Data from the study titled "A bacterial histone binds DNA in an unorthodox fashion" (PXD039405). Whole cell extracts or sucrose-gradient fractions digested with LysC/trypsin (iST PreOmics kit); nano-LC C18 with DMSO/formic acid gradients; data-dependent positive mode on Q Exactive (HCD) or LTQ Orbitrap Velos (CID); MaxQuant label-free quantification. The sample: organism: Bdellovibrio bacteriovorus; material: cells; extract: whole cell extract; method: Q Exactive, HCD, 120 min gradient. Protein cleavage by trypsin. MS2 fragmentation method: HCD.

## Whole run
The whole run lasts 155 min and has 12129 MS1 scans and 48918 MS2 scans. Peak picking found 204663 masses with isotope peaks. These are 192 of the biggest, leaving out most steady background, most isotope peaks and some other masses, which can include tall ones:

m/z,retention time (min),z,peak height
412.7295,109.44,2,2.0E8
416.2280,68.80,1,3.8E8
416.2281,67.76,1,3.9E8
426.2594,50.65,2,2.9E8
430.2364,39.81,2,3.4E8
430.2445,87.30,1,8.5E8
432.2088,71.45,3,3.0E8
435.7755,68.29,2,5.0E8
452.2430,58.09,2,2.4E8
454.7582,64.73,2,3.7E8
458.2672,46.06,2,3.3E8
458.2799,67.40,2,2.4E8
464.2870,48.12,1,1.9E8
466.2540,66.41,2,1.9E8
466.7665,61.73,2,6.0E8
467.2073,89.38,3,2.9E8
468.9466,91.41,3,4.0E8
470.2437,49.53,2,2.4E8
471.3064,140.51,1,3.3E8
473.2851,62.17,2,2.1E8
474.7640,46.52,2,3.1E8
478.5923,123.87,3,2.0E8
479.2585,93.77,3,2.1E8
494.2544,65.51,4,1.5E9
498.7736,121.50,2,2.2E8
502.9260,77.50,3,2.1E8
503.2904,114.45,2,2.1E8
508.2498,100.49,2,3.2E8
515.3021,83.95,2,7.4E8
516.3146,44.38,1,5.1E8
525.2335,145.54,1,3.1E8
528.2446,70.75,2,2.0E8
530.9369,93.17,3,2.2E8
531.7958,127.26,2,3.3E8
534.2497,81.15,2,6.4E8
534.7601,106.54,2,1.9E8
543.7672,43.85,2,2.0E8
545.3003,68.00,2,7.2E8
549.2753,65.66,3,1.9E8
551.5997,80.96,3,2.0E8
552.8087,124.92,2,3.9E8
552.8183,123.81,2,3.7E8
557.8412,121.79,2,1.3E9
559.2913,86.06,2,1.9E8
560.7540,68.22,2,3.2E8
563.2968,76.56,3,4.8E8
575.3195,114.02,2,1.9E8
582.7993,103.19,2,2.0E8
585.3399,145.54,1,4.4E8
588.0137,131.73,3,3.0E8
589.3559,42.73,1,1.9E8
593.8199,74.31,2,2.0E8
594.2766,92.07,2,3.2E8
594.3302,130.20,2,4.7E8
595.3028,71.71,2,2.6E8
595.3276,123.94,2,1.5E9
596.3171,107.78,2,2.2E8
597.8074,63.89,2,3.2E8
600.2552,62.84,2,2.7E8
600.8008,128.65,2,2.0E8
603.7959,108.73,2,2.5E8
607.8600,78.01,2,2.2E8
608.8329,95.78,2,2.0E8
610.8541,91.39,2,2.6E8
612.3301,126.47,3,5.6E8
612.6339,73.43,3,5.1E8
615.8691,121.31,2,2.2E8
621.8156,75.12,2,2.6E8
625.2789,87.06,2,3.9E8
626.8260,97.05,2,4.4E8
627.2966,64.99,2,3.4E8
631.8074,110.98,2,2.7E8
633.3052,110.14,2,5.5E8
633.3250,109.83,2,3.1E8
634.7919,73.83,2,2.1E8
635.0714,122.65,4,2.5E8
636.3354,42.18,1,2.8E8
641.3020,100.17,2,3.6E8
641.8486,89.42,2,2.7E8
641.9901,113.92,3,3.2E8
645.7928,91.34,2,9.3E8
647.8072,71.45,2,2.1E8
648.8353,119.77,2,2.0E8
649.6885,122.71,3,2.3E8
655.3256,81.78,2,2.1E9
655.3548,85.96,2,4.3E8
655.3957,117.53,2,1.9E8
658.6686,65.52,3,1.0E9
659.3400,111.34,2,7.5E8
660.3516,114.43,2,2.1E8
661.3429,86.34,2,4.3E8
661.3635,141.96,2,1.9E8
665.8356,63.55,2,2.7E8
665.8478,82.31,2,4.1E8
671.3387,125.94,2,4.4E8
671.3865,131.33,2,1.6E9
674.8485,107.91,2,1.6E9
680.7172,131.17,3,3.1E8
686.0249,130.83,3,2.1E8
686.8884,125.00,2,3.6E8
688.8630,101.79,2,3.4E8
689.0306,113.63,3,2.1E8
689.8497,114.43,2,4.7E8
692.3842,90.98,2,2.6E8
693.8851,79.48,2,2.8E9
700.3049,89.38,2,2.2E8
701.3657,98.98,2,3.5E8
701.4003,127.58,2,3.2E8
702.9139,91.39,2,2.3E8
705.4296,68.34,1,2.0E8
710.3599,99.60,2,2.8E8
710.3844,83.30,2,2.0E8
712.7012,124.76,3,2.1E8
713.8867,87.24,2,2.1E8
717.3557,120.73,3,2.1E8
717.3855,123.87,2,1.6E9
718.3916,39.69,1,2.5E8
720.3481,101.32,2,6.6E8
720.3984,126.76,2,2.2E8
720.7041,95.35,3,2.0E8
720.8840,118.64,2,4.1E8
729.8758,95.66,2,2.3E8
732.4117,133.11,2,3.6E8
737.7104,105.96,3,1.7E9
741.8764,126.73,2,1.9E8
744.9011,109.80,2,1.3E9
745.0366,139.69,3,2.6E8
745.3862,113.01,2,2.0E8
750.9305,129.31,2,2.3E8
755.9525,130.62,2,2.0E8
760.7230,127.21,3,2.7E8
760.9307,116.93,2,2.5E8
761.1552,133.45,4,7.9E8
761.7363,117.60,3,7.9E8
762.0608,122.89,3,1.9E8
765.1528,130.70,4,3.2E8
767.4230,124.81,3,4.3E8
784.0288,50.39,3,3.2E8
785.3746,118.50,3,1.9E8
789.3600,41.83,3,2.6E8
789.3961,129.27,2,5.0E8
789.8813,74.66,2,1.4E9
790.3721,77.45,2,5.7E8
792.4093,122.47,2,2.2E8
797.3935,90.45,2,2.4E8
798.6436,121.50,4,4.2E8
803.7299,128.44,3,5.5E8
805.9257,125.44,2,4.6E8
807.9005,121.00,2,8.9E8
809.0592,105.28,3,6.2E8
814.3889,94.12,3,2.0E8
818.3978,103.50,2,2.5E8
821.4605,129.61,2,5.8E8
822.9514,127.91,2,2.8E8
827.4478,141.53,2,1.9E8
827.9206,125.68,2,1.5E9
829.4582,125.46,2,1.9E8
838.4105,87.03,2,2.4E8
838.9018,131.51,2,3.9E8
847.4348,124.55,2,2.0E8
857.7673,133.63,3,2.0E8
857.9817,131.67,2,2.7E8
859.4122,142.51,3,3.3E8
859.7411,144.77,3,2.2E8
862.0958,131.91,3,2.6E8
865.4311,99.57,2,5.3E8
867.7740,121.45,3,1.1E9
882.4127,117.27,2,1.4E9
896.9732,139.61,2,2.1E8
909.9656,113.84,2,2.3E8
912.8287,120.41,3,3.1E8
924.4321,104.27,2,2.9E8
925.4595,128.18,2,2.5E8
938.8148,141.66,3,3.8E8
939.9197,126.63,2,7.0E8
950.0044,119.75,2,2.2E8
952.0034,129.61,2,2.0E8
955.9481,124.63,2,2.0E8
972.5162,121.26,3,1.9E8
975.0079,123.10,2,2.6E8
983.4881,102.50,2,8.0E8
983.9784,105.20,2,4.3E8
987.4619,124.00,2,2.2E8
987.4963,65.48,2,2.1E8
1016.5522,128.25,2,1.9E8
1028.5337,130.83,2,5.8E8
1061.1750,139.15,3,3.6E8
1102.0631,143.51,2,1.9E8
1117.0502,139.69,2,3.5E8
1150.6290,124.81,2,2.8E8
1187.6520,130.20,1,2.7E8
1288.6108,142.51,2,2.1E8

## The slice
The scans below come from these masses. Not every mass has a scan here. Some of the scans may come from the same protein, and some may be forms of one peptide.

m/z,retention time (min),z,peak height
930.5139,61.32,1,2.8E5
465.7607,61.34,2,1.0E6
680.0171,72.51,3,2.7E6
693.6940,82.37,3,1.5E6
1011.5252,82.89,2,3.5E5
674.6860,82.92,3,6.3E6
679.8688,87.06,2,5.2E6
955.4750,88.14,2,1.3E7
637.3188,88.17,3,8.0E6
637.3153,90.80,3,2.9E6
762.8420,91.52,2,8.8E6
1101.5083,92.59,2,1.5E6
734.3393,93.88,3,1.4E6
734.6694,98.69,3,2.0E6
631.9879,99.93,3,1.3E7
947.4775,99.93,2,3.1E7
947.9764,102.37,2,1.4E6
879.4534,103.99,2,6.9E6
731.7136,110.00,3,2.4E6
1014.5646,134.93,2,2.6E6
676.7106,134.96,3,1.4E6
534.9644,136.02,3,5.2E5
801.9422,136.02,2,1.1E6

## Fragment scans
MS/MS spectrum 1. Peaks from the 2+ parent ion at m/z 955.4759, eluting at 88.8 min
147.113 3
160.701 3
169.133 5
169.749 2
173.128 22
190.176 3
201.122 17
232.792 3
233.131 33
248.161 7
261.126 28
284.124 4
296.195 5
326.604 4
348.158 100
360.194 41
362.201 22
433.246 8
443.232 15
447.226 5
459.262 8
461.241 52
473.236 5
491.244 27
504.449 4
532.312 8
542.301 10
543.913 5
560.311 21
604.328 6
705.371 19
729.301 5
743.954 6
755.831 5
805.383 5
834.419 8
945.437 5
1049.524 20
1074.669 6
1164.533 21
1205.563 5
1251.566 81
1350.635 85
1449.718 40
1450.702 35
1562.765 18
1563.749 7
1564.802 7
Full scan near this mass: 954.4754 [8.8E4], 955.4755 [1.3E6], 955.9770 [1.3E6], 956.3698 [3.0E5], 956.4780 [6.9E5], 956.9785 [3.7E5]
Peptide matches: {"TVM[+15.9949]IVVSDSQETIENTK": "99%"}
From: DNA binding HTH domain-containing protein (Bd1238, Q6MNL0)
Interpreted peaks:
- 147.11: y(1)
- 173.13: a(2)
- 201.12: b(2)
- 233.13: internal M[+15.9949]I-CO
- 248.16: y(2)
- 261.13: internal M[+15.9949]I
- 348.16: b(3)
- 360.19: internal VM[+15.9949]I
- 362.20: y(3)
- 433.25: a(4)
- 443.23: b(4)-H2O
- 459.26: internal VM[+15.9949]IV
- 461.24: b(4)
- 473.24: y(4)-H2O
- 491.24: y(4)
- 532.31: a(5)
- 542.30: b(5)-H2O
- 560.31: b(5)
- 604.33: y(5)
- 705.37: y(6)
- 834.42: y(7)
- 1164.53: y(10)
- 1205.56: b(11)
- 1251.57: y(11)
- 1350.64: y(12)
- 1449.72: y(13)

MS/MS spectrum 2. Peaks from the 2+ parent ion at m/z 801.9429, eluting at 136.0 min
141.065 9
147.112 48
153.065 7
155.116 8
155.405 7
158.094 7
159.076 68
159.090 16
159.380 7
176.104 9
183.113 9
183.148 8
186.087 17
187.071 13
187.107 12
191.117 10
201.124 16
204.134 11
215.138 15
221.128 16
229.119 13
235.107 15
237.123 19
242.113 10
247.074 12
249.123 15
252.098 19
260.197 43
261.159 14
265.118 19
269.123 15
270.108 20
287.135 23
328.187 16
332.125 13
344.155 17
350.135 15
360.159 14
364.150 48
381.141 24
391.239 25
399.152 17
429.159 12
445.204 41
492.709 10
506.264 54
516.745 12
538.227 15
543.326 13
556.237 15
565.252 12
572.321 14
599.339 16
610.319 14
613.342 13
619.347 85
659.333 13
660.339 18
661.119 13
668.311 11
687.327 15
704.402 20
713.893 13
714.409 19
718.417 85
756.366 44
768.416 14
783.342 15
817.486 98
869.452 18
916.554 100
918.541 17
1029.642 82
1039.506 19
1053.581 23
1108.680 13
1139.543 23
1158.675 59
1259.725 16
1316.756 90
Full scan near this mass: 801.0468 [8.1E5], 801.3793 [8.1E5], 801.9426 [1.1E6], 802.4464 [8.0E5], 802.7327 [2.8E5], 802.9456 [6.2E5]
Peptide matches: {"SAQGTELVVVLDMLK": "99%"}
From: Poly A polymerase (Bd1820, Q6MM27)
Interpreted peaks:
- 141.07: b(2)-H2O
- 147.11: y(1)
- 158.09: internal QG-CO
- 159.08: b(2)
- 186.09: internal QG
- 201.12: internal LD-CO
- 229.12: internal LD
- 247.07: internal DM
- 260.20: y(2)
- 269.12: b(3)-H2O
- 270.11: b(3)-NH3
- 287.14: b(3)
- 328.19: internal VLD
- 344.16: b(4)
- 360.16: internal LDM
- 391.24: y(3)
- 445.20: b(5)
- 506.26: y(4)
- 556.24: b(6)-H2O
- 619.35: y(5)
- 659.33: a(7)
- 687.33: b(7)
- 713.89: y(13)-H2O 2+
- 718.42: y(6)
- 817.49: y(7)
- 916.55: y(8)
- 1029.64: y(9)
- 1158.68: y(10)
- 1259.73: y(11)
- 1316.76: y(12)

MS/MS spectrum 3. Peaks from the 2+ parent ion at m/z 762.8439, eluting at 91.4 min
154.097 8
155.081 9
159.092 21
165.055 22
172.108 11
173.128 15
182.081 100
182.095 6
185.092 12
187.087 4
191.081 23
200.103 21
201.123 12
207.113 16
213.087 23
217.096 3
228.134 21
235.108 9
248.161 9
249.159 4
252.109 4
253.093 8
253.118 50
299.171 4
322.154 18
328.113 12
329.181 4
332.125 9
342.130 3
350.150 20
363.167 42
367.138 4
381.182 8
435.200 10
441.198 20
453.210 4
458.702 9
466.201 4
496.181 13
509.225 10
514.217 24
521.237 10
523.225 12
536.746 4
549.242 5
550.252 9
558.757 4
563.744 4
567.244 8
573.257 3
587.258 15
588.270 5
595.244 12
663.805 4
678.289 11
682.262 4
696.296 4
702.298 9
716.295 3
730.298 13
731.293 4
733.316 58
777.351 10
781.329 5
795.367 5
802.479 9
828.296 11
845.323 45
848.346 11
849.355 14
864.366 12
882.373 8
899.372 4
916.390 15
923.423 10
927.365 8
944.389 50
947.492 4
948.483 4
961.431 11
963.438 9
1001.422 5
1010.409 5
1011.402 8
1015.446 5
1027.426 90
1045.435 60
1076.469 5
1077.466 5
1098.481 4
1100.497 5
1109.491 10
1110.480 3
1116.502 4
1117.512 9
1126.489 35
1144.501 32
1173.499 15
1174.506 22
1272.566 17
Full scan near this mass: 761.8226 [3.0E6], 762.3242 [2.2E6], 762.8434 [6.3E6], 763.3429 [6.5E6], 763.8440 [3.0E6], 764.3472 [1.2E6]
Peptide matches: {"YWENHDVTVQAY": "99%"}
From: DNA binding HTH domain-containing protein (Bd1238, Q6MNL0)
Interpreted peaks:
- 159.09: imm. W
- 172.11: internal QA-CO
- 173.13: internal VT-CO
- 182.08: y(1)
- 200.10: internal QA
- 201.12: internal VT
- 228.13: internal VQ
- 235.11: y(2)-H2O
- 252.11: internal NH
- 253.09: internal HD
- 253.12: y(2)
- 299.17: internal VQA
- 322.15: a(2)
- 329.18: internal TVQ
- 350.15: b(2)
- 363.17: y(3)-H2O
- 367.14: internal NHD
- 381.18: y(3)
- 453.21: internal HDVT
- 466.20: internal NHDV
- 496.18: internal ENHD
- 514.22: b(8)-H2O 2+
- 523.23: b(8) 2+
- 563.74: b(9)-H2O 2+
- 588.27: y(10) 2+
- 702.30: a(5)
- 730.30: b(5)
- 828.30: b(6)-NH3
- 845.32: b(6)
- 916.39: a(7)
- 927.37: b(7)-NH3
- 944.39: b(7)
- 1027.43: b(8)-H2O
- 1045.44: b(8)
- 1126.49: b(9)-H2O
- 1144.50: b(9)
- 1272.57: b(10)

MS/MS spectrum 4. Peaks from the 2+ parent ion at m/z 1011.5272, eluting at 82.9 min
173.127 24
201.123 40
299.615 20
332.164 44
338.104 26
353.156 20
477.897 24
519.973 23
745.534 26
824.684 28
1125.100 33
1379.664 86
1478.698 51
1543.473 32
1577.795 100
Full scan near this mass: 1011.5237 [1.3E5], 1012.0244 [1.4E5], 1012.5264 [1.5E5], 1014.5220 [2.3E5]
Peptide matches: {"TVMIVVSDSQETIENTKK": "60%", "another sequence or form": "40%"}
From: DNA binding HTH domain-containing protein (Bd1238, Q6MNL0), if the peptide is right
Interpreted peaks:
- 173.13: a(2)
- 201.12: b(2)
- 332.16: b(3)
- 1379.66: y(12)
- 1577.80: y(14)

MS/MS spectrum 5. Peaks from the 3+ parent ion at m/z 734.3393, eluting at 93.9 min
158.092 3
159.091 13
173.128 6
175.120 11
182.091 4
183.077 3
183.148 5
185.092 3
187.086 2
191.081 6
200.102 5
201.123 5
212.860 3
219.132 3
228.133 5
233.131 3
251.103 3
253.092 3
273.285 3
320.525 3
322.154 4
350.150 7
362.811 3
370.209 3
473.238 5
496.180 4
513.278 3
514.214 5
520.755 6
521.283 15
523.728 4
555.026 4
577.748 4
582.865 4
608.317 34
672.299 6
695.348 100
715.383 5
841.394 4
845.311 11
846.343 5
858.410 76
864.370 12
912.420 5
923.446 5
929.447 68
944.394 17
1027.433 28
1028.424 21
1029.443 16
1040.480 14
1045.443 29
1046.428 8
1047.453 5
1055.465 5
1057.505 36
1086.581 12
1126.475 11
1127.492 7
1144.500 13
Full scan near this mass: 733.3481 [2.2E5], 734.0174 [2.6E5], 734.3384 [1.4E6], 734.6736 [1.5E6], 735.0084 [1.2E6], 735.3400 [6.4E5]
Against scan 3, this peptide measures about 676.32 Da heavier. The peaks in common include that scan's b(2), b(6), b(7), b(8) and b(9). Shifted by that mass: scan 3's y(1) to 858.41 (y(7) here), y(2) to 929.45 (y(8) here), y(3) to 1057.51 (y(9) here).
Peptide matches: {"YWENHDVTVQAYSSAQFR": "99%"}
From: DNA binding HTH domain-containing protein (Bd1238, Q6MNL0)
Interpreted peaks:
- 158.09: y(1)-NH3
- 159.09: imm. W
- 173.13: internal VT-CO
- 175.12: y(1)
- 200.10: internal QA
- 201.12: internal VT
- 228.13: internal VQ
- 251.10: internal YS
- 253.09: internal HD
- 322.15: a(2)
- 350.15: b(2)
- 496.18: internal ENHD
- 514.21: b(8)-H2O 2+
- 521.28: y(4)
- 608.32: y(5)
- 672.30: b(11) 2+
- 695.35: y(6)
- 841.39: y(7)-NH3
- 845.31: b(6)
- 858.41: y(7)
- 912.42: y(8)-NH3
- 929.45: y(8)
- 944.39: b(7)
- 1027.43: b(8)-H2O
- 1028.42: b(8)-NH3
- 1040.48: y(9)-NH3
- 1045.44: b(8)
- 1057.51: y(9)
- 1126.48: b(9)-H2O
- 1127.49: b(9)-NH3
- 1144.50: b(9)

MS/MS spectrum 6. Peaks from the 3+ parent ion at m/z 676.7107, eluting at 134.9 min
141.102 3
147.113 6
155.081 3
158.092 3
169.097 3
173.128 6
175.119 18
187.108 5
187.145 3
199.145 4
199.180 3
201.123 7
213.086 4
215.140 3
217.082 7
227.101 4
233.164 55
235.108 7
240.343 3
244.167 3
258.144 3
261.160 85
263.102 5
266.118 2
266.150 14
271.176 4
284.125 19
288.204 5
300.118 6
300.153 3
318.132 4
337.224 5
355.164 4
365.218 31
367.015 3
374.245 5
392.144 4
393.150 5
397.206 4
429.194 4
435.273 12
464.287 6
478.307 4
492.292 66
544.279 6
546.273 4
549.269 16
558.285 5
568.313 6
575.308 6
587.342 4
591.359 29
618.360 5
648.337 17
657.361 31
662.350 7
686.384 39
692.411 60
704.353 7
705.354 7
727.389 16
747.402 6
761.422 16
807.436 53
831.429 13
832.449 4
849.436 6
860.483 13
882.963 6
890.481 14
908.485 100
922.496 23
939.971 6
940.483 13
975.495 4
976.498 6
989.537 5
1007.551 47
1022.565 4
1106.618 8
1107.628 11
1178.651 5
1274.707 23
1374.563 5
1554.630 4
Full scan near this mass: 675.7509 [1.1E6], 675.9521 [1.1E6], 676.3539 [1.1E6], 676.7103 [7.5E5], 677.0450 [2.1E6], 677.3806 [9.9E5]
Peptide matches: {"IFLPDAPPAVVTDTVGFIR": "99%"}
From: GTPase HflX (hflX, Q6MM17)
Interpreted peaks:
- 141.10: internal AP-CO
- 158.09: y(1)-NH3
- 169.10: internal AP
- 173.13: internal VT-CO
- 175.12: y(1)
- 199.15: internal VV
- 201.12: internal VT
- 213.09: internal PD
- 217.08: internal TD
- 233.16: a(2)
- 258.14: internal TVG
- 261.16: b(2)
- 266.15: internal APP
- 271.18: y(2)-NH3
- 284.13: internal PDA
- 288.20: y(2)
- 300.12: internal TDT-H2O
- 318.13: internal TDT
- 365.22: internal PPAV
- 374.25: b(3)
- 397.21: internal LPDA
- 435.27: y(3)
- 464.29: internal PPAVV
- 492.29: y(4)
- 549.27: internal PDAPPA
- 568.31: b(5)-H2O
- 591.36: y(5)
- 657.36: b(6)
- 686.38: y(13) 2+
- 692.41: y(6)
- 807.44: y(7)
- 890.48: y(8)-H2O
- 908.49: y(8)
- 922.50: b(9)
- 989.54: y(9)-H2O
- 1007.55: y(9)
- 1106.62: y(10)
- 1274.71: y(12)

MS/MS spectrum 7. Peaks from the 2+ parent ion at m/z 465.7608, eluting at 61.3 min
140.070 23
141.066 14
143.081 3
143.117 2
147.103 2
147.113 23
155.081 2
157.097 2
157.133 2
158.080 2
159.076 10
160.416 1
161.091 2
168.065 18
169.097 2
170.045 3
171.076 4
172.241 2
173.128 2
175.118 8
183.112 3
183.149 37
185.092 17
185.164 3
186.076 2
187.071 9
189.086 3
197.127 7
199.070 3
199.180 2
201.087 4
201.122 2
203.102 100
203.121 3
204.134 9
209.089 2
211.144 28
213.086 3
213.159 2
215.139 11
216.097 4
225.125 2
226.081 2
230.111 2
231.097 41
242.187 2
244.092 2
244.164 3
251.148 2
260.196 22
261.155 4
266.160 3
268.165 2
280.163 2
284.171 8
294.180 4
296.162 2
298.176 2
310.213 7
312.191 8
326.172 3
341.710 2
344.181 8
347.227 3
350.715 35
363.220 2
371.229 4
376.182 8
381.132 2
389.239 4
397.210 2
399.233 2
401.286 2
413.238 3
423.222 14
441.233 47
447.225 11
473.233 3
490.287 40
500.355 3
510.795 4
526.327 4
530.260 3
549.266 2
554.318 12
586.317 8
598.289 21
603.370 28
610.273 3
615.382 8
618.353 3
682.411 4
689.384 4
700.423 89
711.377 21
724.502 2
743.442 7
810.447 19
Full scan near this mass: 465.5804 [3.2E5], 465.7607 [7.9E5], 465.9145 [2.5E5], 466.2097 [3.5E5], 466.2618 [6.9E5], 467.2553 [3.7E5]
Peptide matches: {"TEPLTEIK": "99%"}
From: GTPase HflX (hflX, Q6MM17)
Interpreted peaks:
- 147.11: y(1)
- 183.15: internal PL-CO
- 197.13: internal LT-H2O
- 203.10: a(2)
- 211.14: internal PL
- 213.09: b(2)-H2O
- 215.14: internal LT
- 231.10: b(2)
- 242.19: y(2)-H2O
- 260.20: y(2)
- 294.18: internal PLT-H2O
- 312.19: internal PLT
- 326.17: internal LTE-H2O
- 341.71: y(6)-H2O 2+
- 344.18: internal LTE
- 350.72: y(6) 2+
- 371.23: y(3)-H2O
- 389.24: y(3)
- 413.24: a(4)
- 423.22: b(4)-H2O
- 441.23: b(4)
- 490.29: y(4)
- 554.32: internal PLTEI
- 603.37: y(5)
- 682.41: y(6)-H2O
- 700.42: y(6)

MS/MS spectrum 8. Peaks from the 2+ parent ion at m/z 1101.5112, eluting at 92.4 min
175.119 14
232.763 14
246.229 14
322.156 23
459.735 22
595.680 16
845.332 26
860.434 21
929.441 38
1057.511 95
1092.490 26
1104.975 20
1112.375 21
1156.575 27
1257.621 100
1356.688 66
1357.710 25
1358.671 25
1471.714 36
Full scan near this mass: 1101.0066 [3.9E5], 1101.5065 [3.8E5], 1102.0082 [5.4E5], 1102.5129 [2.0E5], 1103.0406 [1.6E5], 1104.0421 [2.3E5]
Peptide matches: {"YWENHDVTVQAYSSAQFR isolated at M+1": "90%"}
From: DNA binding HTH domain-containing protein (Bd1238, Q6MNL0)
Interpreted peaks:
- 175.12: y(1)
- 322.16: a(2)
- 845.33: b(6)
- 929.44: y(8)
- 1057.51: y(9)
- 1092.49: prec-NH3 2+
- 1156.58: y(10)
- 1257.62: y(11)
- 1356.69: y(12)
- 1471.71: y(13)

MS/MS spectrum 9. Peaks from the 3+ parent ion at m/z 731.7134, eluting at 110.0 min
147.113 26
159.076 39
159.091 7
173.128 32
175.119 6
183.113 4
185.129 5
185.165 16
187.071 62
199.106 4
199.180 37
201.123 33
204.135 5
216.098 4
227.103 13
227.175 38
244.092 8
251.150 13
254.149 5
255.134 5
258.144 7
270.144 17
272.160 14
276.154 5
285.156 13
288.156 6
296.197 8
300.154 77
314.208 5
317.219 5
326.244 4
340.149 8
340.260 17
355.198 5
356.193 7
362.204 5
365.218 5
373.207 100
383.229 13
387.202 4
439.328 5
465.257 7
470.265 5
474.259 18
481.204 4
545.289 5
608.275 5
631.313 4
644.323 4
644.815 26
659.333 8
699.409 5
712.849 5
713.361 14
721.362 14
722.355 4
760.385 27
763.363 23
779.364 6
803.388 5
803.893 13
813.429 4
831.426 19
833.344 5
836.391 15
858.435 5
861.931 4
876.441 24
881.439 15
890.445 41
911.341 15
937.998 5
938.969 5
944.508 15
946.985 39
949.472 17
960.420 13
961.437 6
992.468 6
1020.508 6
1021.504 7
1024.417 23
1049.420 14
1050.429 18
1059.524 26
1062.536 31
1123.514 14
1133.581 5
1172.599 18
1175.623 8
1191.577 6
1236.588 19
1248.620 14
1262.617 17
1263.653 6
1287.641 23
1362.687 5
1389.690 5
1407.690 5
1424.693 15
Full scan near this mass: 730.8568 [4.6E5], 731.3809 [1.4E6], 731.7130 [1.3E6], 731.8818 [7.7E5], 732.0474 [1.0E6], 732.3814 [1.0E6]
Peptide matches: {"DALLGVQAHDLDLATNATPEK isolated at M+1": "99%"}
From: Poly A polymerase (Bd1820, Q6MM27)
Interpreted peaks:
- 147.11: y(1)
- 159.08: a(2)
- 185.13: internal AL
- 187.07: b(2)
- 199.11: internal TP
- 199.18: internal LL-CO
- 216.10: internal TN
- 227.10: internal PE
- 227.18: internal LL
- 258.14: y(2)-H2O
- 270.14: internal ATP
- 272.16: a(3)
- 276.15: y(2)
- 285.16: internal GVQ
- 300.15: b(3)
- 355.20: y(3)-H2O
- 356.19: internal GVQA
- 373.21: y(3)
- 470.27: b(5)
- 474.26: y(4)
- 481.20: internal HDLD
- 545.29: y(5)
- 644.32: y(12) 2+
- 659.33: y(6)
- 712.85: y(13) 2+
- 760.39: y(7)
- 803.39: y(15)-H2O 2+
- 803.89: y(15)-NH3 2+
- 831.43: y(8)
- 861.93: y(16) 2+
- 881.44: y(17)-H2O 2+
- 890.45: y(17) 2+
- 938.00: y(18)-H2O 2+
- 944.51: y(9)
- 946.99: y(18) 2+
- 1020.51: b(10)
- 1021.50: b(10) M+1
- 1059.52: y(10)
- 1133.58: b(11)
- 1172.60: y(11)
- 1248.62: b(12)
- 1287.64: y(12)
- 1407.69: y(13)-NH3
- 1424.69: y(13)

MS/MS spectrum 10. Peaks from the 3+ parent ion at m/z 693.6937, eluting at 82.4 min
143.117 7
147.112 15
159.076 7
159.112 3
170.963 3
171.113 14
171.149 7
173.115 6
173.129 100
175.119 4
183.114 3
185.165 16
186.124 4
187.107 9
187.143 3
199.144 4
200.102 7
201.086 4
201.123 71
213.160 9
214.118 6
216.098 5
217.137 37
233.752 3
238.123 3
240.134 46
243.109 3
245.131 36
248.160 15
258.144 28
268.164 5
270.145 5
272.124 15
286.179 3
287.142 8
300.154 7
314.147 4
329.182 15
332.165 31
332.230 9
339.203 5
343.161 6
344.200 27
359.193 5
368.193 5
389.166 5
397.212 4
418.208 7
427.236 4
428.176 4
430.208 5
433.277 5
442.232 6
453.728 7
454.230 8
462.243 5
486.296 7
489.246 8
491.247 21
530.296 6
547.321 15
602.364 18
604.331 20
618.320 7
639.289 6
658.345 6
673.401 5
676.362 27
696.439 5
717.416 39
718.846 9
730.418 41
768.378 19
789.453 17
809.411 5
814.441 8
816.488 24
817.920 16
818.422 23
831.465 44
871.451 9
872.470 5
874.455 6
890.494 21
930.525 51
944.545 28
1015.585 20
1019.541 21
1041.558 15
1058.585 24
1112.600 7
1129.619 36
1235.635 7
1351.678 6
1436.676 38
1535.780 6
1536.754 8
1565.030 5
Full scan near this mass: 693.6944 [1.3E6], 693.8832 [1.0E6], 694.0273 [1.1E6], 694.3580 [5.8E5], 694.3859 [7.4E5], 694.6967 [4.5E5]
Peptide matches: {"TVMIVVSDSQETIENTK[+57.0215]K": "65%", "TVMIVVSDSQETIENTKK[+57.0215]": "20%"}
From: DNA binding HTH domain-containing protein (Bd1238, Q6MNL0)
Interpreted peaks (top candidate):
- 147.11: y(1)
- 173.13: a(2)
- 183.11: b(2)-H2O
- 201.12: b(2)
- 268.16: internal VVS-H2O
- 286.18: internal VVS
- 332.17: b(3)
- 332.23: y(2)
- 344.20: internal VMI
- 389.17: internal VSDS
- 427.24: b(4)-H2O
- 433.28: y(3)
- 530.30: y(4)-NH3
- 547.32: y(4)
- 658.35: y(5)-H2O
- 676.36: y(5)
- 718.85: y(12) 2+
- 730.42: b(7)
- 768.38: y(13) 2+
- 789.45: y(6)
- 809.41: y(14)-NH3 2+
- 817.92: y(14) 2+
- 818.42: y(14) 2+ M+1
- 872.47: y(7)-H2O
- 874.46: y(15) 2+
- 890.49: y(7)
- 1019.54: y(8)
- 1436.68: y(12)

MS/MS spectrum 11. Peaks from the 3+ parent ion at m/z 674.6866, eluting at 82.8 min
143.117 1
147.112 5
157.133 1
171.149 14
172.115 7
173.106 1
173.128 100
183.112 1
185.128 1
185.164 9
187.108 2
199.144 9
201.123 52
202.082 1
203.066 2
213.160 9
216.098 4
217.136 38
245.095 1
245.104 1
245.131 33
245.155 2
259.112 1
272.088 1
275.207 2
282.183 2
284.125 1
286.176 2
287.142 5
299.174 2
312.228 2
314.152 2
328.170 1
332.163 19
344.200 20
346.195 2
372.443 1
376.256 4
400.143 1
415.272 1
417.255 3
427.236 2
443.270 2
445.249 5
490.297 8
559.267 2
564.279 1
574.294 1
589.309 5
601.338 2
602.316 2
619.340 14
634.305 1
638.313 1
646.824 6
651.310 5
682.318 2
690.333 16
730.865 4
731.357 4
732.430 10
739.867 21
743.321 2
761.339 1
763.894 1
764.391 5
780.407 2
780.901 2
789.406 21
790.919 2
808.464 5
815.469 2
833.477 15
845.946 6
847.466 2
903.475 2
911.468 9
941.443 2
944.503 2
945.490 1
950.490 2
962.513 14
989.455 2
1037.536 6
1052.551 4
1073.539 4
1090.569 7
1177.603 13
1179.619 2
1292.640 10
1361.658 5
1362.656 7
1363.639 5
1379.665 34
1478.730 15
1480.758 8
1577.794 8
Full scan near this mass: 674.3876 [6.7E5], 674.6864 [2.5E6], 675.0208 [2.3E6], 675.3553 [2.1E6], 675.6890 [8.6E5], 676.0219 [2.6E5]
Peptide matches: {"TVMIVVSDSQETIENTKK": "99%"}
From: DNA binding HTH domain-containing protein (Bd1238, Q6MNL0)
Interpreted peaks:
- 147.11: y(1)
- 171.15: internal VV-CO
- 173.13: a(2)
- 183.11: b(2)-H2O
- 185.16: internal IV-CO
- 187.11: internal VS
- 199.14: internal VV
- 201.12: b(2)
- 203.07: internal SD
- 213.16: internal IV
- 216.10: internal SQ
- 217.14: internal MI-CO
- 245.13: internal MI
- 275.21: y(2)
- 286.18: internal VVS
- 312.23: internal IVV
- 314.15: b(3)-H2O
- 332.16: b(3)
- 344.20: internal VMI
- 376.26: y(3)
- 417.26: a(4)
- 427.24: b(4)-H2O
- 443.27: internal VMIV
- 445.25: b(4)
- 490.30: y(4)
- 589.31: y(10) 2+
- 601.34: y(5)-H2O
- 602.32: y(5)-NH3
- 619.34: y(5)
- 638.31: y(11)-NH3 2+
- 646.82: y(11) 2+
- 690.33: y(12) 2+
- 730.87: y(13)-H2O 2+
- 731.36: y(13)-NH3 2+
- 732.43: y(6)
- 739.87: y(13) 2+
- 780.41: y(14)-H2O 2+
- 780.90: y(14)-NH3 2+
- 789.41: y(14) 2+
- 815.47: y(7)-H2O
- 833.48: y(7)
- 845.95: y(15) 2+
- 911.47: y(16) 2+
- 944.50: y(8)-H2O
- 945.49: y(8)-NH3
- 962.51: y(8)
- 1073.54: y(9)-NH3
- 1090.57: y(9)
- 1177.60: y(10)
- 1292.64: y(11)
- 1361.66: y(12)-H2O
- 1362.66: y(12)-NH3
- 1379.67: y(12)
- 1478.73: y(13)
- 1577.79: y(14)
Likely also present: LAQSSVLSGSSWK (2+, m/z 675.36): b(2) 185.13, y(5) 564.28, y(6) 651.31, y(7) 764.39, y(9) 950.49

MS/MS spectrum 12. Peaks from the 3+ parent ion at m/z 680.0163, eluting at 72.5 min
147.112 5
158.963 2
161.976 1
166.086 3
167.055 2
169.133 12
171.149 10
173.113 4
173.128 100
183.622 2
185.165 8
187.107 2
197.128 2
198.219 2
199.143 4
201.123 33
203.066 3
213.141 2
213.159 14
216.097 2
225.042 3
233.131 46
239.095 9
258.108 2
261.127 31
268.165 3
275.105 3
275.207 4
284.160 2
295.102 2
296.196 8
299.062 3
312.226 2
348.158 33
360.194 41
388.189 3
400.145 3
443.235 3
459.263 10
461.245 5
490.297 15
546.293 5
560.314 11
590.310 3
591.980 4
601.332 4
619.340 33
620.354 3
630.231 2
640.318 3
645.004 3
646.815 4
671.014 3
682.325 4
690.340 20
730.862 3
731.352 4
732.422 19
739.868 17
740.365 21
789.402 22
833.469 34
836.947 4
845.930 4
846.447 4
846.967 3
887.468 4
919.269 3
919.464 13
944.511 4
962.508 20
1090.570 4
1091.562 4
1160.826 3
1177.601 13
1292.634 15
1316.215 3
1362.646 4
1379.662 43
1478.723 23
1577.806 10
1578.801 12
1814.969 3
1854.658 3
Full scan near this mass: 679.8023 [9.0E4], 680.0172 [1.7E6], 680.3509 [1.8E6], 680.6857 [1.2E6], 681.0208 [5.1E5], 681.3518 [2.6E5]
Relative to scan 11, the neutral mass is about 15.99 Da heavier. Shared peaks include scan 11's y(11), y(11) 2+, y(12), y(12) 2+, y(13), y(13) 2+, y(14) and y(14) 2+. Shifted by that mass, divided by the ion's charge: scan 11's b(3) to 348.16, b(4) to 461.25, y(16) 2+ to 919.46.
Peptide matches: {"TVM[+15.9949]IVVSDSQETIENTKK": "99%"}
From: DNA binding HTH domain-containing protein (Bd1238, Q6MNL0)
Interpreted peaks:
- 147.11: y(1)
- 171.15: internal VV-CO
- 173.13: a(2)
- 185.17: internal IV-CO
- 187.11: internal VS
- 199.14: internal VV
- 201.12: b(2)
- 203.07: internal SD
- 213.16: internal IV
- 216.10: internal SQ
- 233.13: internal M[+15.9949]I-CO
- 258.11: internal QE
- 261.13: internal M[+15.9949]I
- 275.21: y(2)
- 284.16: b(3)-CH4SO
- 312.23: internal IVV
- 348.16: b(3)
- 360.19: internal VM[+15.9949]I
- 443.24: b(4)-H2O
- 459.26: internal VM[+15.9949]IV
- 461.25: b(4)
- 490.30: y(4)
- 560.31: b(5)
- 601.33: y(5)-H2O
- 619.34: y(5)
- 646.82: y(11) 2+
- 690.34: y(12) 2+
- 730.86: y(13)-H2O 2+
- 731.35: y(13)-NH3 2+
- 732.42: y(6)
- 739.87: y(13) 2+
- 740.37: y(13) 2+ M+1
- 789.40: y(14) 2+
- 833.47: y(7)
- 887.47: y(16)-CH4SO 2+
- 919.46: y(16) 2+
- 944.51: y(8)-H2O
- 962.51: y(8)
- 1090.57: y(9)
- 1177.60: y(10)
- 1292.63: y(11)
- 1362.65: y(12)-NH3
- 1379.66: y(12)
- 1478.72: y(13)
- 1577.81: y(14)
- 1578.80: y(14) M+1

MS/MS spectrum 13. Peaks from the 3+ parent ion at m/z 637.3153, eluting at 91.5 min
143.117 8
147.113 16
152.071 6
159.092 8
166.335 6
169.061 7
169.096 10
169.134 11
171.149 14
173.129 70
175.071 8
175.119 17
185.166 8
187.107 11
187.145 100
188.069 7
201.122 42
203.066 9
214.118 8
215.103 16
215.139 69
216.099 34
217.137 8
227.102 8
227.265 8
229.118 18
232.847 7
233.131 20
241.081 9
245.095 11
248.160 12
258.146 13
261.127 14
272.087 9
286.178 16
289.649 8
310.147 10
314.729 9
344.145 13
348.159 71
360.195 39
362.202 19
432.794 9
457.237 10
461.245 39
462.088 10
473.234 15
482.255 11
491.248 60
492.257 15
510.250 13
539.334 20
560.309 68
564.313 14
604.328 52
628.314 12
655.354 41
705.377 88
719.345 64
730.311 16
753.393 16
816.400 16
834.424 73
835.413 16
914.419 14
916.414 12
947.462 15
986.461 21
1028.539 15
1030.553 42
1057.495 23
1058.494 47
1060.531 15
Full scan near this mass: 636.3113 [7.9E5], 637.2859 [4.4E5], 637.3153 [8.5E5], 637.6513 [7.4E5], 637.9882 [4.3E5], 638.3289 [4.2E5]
Same neutral mass as scan 1, in a different charge state, but 3 min later. Recurring here: scan 1's b(5), y(1), y(2), y(3), y(4), y(5), y(6) and y(7).
Peptide matches: {"TVM[+15.9949]IVVSDSQETIENTK": "90%"}
From: DNA binding HTH domain-containing protein (Bd1238, Q6MNL0)
Interpreted peaks:
- 147.11: y(1)
- 173.13: a(2)
- 201.12: b(2)
- 248.16: y(2)
- 286.18: internal VVS
- 348.16: b(3)
- 360.20: internal VM[+15.9949]I
- 362.20: y(3)
- 461.25: b(4)
- 473.23: y(4)-H2O
- 491.25: y(4)
- 560.31: b(5)
- 604.33: y(5)
- 705.38: y(6)
- 816.40: y(7)-H2O
- 834.42: y(7)

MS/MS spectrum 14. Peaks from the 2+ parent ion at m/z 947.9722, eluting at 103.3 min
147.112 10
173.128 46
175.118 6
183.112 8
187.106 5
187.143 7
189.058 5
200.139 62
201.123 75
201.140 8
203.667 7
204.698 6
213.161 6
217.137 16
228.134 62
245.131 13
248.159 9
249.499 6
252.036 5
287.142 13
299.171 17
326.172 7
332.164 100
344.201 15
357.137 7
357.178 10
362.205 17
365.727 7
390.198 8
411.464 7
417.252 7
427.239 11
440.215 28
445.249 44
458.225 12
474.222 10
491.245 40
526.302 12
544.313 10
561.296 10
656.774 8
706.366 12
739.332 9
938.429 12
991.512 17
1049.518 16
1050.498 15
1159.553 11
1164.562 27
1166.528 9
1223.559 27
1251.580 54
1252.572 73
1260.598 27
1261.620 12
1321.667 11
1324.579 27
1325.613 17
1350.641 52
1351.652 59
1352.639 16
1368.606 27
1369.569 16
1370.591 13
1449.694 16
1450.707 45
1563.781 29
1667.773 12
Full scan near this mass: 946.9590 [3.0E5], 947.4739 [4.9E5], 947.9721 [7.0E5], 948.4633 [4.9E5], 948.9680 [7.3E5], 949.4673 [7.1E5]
Peptide matches: {"TVMIVVSDSQETIENTK isolated at M+1": "80%", "TVMIVVSDSQ[+0.9840]ETIENTK": "5%", "another sequence or form": "15%"}
From: DNA binding HTH domain-containing protein (Bd1238, Q6MNL0)
Interpreted peaks (top candidate):
- 147.11: y(1)
- 173.13: a(2)
- 183.11: b(2)-H2O
- 201.12: b(2)
- 248.16: y(2)
- 332.16: b(3)
- 344.20: internal VMI
- 357.18: internal IEN
- 362.21: y(3)
- 417.25: a(4)
- 427.24: b(4)-H2O
- 445.25: b(4)
- 458.23: internal TIEN
- 474.22: y(4)-NH3
- 491.25: y(4)
- 526.30: b(5)-H2O
- 544.31: b(5)
- 1049.52: y(9)
- 1251.58: y(11)
- 1350.64: y(12)
- 1351.65: y(12) M+1
- 1449.69: y(13)
- 1450.71: y(13) M+1

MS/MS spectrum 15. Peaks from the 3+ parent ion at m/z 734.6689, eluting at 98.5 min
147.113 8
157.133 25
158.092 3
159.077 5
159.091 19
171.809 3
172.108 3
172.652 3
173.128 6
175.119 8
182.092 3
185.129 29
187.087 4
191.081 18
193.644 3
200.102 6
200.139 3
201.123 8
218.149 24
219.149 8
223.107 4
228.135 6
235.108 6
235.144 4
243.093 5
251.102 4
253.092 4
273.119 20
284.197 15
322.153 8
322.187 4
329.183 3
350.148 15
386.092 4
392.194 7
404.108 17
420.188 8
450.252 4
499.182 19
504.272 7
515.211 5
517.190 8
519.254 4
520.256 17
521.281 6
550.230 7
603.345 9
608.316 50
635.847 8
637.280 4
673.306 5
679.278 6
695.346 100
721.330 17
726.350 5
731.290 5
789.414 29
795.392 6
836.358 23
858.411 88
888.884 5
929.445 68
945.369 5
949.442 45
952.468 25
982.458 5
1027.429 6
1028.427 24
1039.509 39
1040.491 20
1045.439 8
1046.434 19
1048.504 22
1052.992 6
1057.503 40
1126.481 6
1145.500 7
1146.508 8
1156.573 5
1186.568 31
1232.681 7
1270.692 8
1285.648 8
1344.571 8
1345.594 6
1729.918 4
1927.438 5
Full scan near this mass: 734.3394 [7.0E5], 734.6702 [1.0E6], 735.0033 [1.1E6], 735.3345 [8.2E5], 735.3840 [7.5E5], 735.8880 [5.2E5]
Relative to scan 5, this peptide measures about 0.99 Da heavier. Recurring here: scan 5's b(2), y(1), y(4), y(5), y(6), y(7), y(8) and y(9). Shifted by that mass: that scan's b(7) to 945.37, b(8) to 1046.43, b(9) to 1145.50.
Peptide matches: {"YWEN[+0.9840]HDVTVQAYSSAQFR": "95%"}
From: DNA binding HTH domain-containing protein (Bd1238, Q6MNL0)
Interpreted peaks:
- 158.09: y(1)-NH3
- 159.08: internal SA
- 159.09: imm. W
- 172.11: internal QA-CO
- 173.13: internal VT-CO
- 175.12: y(1)
- 200.10: internal QA
- 200.14: internal VQ-CO
- 201.12: internal VT
- 223.11: internal YS-CO
- 228.14: internal VQ
- 235.11: internal AY
- 251.10: internal YS
- 253.09: internal N[+0.9840]H
- 322.15: a(2)
- 322.19: y(2)
- 329.18: internal TVQ
- 350.15: b(2)
- 450.25: y(3)
- 515.21: b(8)-NH3 2+
- 520.26: y(9)-H2O 2+
- 521.28: y(4)
- 608.32: y(5)
- 637.28: b(10) 2+
- 695.35: y(6)
- 731.29: b(5)
- 858.41: y(7)
- 929.45: y(8)
- 945.37: b(7)
- 1028.43: b(8)-H2O
- 1039.51: y(9)-H2O
- 1040.49: y(9)-NH3
- 1046.43: b(8)
- 1057.50: y(9)
- 1145.50: b(9)
- 1146.51: b(9) M+1
- 1156.57: y(10)
- 1344.57: b(11)

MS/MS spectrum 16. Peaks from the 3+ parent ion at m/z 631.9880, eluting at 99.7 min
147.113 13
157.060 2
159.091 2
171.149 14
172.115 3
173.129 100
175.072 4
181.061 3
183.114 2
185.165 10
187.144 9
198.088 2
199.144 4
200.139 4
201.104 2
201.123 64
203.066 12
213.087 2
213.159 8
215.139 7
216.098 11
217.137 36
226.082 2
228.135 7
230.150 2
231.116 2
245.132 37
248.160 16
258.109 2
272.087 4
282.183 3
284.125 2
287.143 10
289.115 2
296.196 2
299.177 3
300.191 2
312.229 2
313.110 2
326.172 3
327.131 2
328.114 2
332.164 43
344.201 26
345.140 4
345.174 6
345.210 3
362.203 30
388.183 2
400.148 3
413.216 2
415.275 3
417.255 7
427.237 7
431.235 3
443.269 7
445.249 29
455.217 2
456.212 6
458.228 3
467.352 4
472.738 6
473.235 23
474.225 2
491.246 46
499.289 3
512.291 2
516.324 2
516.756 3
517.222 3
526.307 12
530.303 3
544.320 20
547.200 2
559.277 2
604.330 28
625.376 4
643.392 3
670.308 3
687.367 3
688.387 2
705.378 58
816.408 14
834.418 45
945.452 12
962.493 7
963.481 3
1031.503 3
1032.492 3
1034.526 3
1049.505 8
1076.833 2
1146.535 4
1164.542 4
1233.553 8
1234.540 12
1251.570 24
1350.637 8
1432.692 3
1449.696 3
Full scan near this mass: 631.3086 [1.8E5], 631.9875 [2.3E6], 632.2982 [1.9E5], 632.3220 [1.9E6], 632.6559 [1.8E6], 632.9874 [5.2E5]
Compared with scan 13, this peptide measures about 15.98 Da lighter. Shared peaks include scan 13's b(2), y(1), y(2), y(3), y(4), y(5), y(6) and y(7). Moved by the same mass: scan 13's b(5) to 544.32.
Peptide matches: {"TVMIVVSDSQETIENTK": "99%"}
From: DNA binding HTH domain-containing protein (Bd1238, Q6MNL0)
Interpreted peaks:
- 147.11: y(1)
- 171.15: internal VV-CO
- 173.13: a(2)
- 175.07: internal SD-CO
- 183.11: b(2)-H2O
- 185.17: internal IV-CO
- 187.14: internal TI-CO
- 198.09: internal SQ-H2O
- 199.14: internal VV
- 201.12: b(2)
- 203.07: internal SD
- 213.16: internal IV
- 215.14: internal TI
- 216.10: internal SQ
- 217.14: internal MI-CO
- 230.15: y(2)-H2O
- 231.12: internal VM
- 245.13: internal MI
- 248.16: y(2)
- 258.11: internal QE
- 312.23: internal IVV
- 327.13: internal SQE-H2O
- 332.16: b(3)
- 344.20: internal VMI
- 345.14: internal SQE
- 345.17: y(3)-NH3
- 362.20: y(3)
- 417.26: a(4)
- 427.24: b(4)-H2O
- 443.27: internal VMIV
- 445.25: b(4)
- 458.23: internal TIEN
- 472.74: y(8)-H2O 2+
- 473.24: y(4)-H2O
- 474.23: y(4)-NH3
- 491.25: y(4)
- 516.32: a(5)
- 526.31: b(5)-H2O
- 544.32: b(5)
- 604.33: y(5)
- 625.38: b(6)-H2O
- 643.39: b(6)
- 687.37: y(6)-H2O
- 705.38: y(6)
- 816.41: y(7)-H2O
- 834.42: y(7)
- 945.45: y(8)-NH3
- 1031.50: y(9)-H2O
- 1032.49: y(9)-NH3
- 1049.51: y(9)
- 1146.54: y(10)-H2O
- 1164.54: y(10)
- 1233.55: y(11)-H2O
- 1234.54: y(11)-NH3
- 1251.57: y(11)
- 1350.64: y(12)
- 1432.69: y(13)-NH3
- 1449.70: y(13)

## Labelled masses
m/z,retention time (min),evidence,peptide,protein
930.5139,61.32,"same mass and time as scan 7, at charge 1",TEPLTEIK,hflX
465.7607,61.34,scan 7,TEPLTEIK,hflX
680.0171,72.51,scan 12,TVM[+15.9949]IVVSDSQETIENTKK,DNA binding HTH domain-containing protein (Q6MNL0)
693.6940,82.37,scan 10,TVMIVVSDSQETIENTK[+57.0215]K (site uncertain),DNA binding HTH domain-containing protein (Q6MNL0)
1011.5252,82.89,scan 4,TVMIVVSDSQETIENTKK (uncertain),"DNA binding HTH domain-containing protein (Q6MNL0), if the peptide is right"
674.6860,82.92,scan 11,TVMIVVSDSQETIENTKK,DNA binding HTH domain-containing protein (Q6MNL0)
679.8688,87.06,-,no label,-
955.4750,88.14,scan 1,TVM[+15.9949]IVVSDSQETIENTK,DNA binding HTH domain-containing protein (Q6MNL0)
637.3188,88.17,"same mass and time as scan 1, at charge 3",TVM[+15.9949]IVVSDSQETIENTK,DNA binding HTH domain-containing protein (Q6MNL0)
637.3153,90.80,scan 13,TVM[+15.9949]IVVSDSQETIENTK,DNA binding HTH domain-containing protein (Q6MNL0)
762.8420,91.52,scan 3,YWENHDVTVQAY,DNA binding HTH domain-containing protein (Q6MNL0)
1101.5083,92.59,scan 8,YWENHDVTVQAYSSAQFR isolated at M+1,DNA binding HTH domain-containing protein (Q6MNL0)
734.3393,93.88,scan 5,YWENHDVTVQAYSSAQFR,DNA binding HTH domain-containing protein (Q6MNL0)
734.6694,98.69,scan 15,YWEN[+0.9840]HDVTVQAYSSAQFR,DNA binding HTH domain-containing protein (Q6MNL0)
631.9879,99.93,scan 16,TVMIVVSDSQETIENTK,DNA binding HTH domain-containing protein (Q6MNL0)
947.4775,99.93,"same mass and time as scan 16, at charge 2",TVMIVVSDSQETIENTK,DNA binding HTH domain-containing protein (Q6MNL0)
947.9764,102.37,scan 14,TVMIVVSDSQETIENTK isolated at M+1 (uncertain),DNA binding HTH domain-containing protein (Q6MNL0)
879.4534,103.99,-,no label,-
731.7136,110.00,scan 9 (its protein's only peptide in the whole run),DALLGVQAHDLDLATNATPEK isolated at M+1,Poly A polymerase (Q6MM27) (rests on one peptide)
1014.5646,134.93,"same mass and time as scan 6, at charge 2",IFLPDAPPAVVTDTVGFIR,hflX
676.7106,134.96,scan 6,IFLPDAPPAVVTDTVGFIR,hflX
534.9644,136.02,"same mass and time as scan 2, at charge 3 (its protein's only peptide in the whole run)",SAQGTELVVVLDMLK,Poly A polymerase (Q6MM27) (rests on one peptide)
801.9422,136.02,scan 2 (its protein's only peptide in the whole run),SAQGTELVVVLDMLK,Poly A polymerase (Q6MM27) (rests on one peptide)

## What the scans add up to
- Scans 1, 3, 5, 8, 10, 11, 12, 13, 14, 15 and 16: 4 peptides of DNA binding HTH domain-containing protein (Bd1238, Q6MNL0). These scans cover residues 4-39 of its 144 residues. Scan 4 may belong here too.
- Scans 2 and 9: 2 peptides of Poly A polymerase (Bd1820, Q6MM27). These scans cover residues 37-57 and 259-273 of its 397 residues.
- Scans 6 and 7: 2 peptides of GTPase HflX (hflX, Q6MM17). These scans cover residues 22-29 and 245-263 of its 421 residues.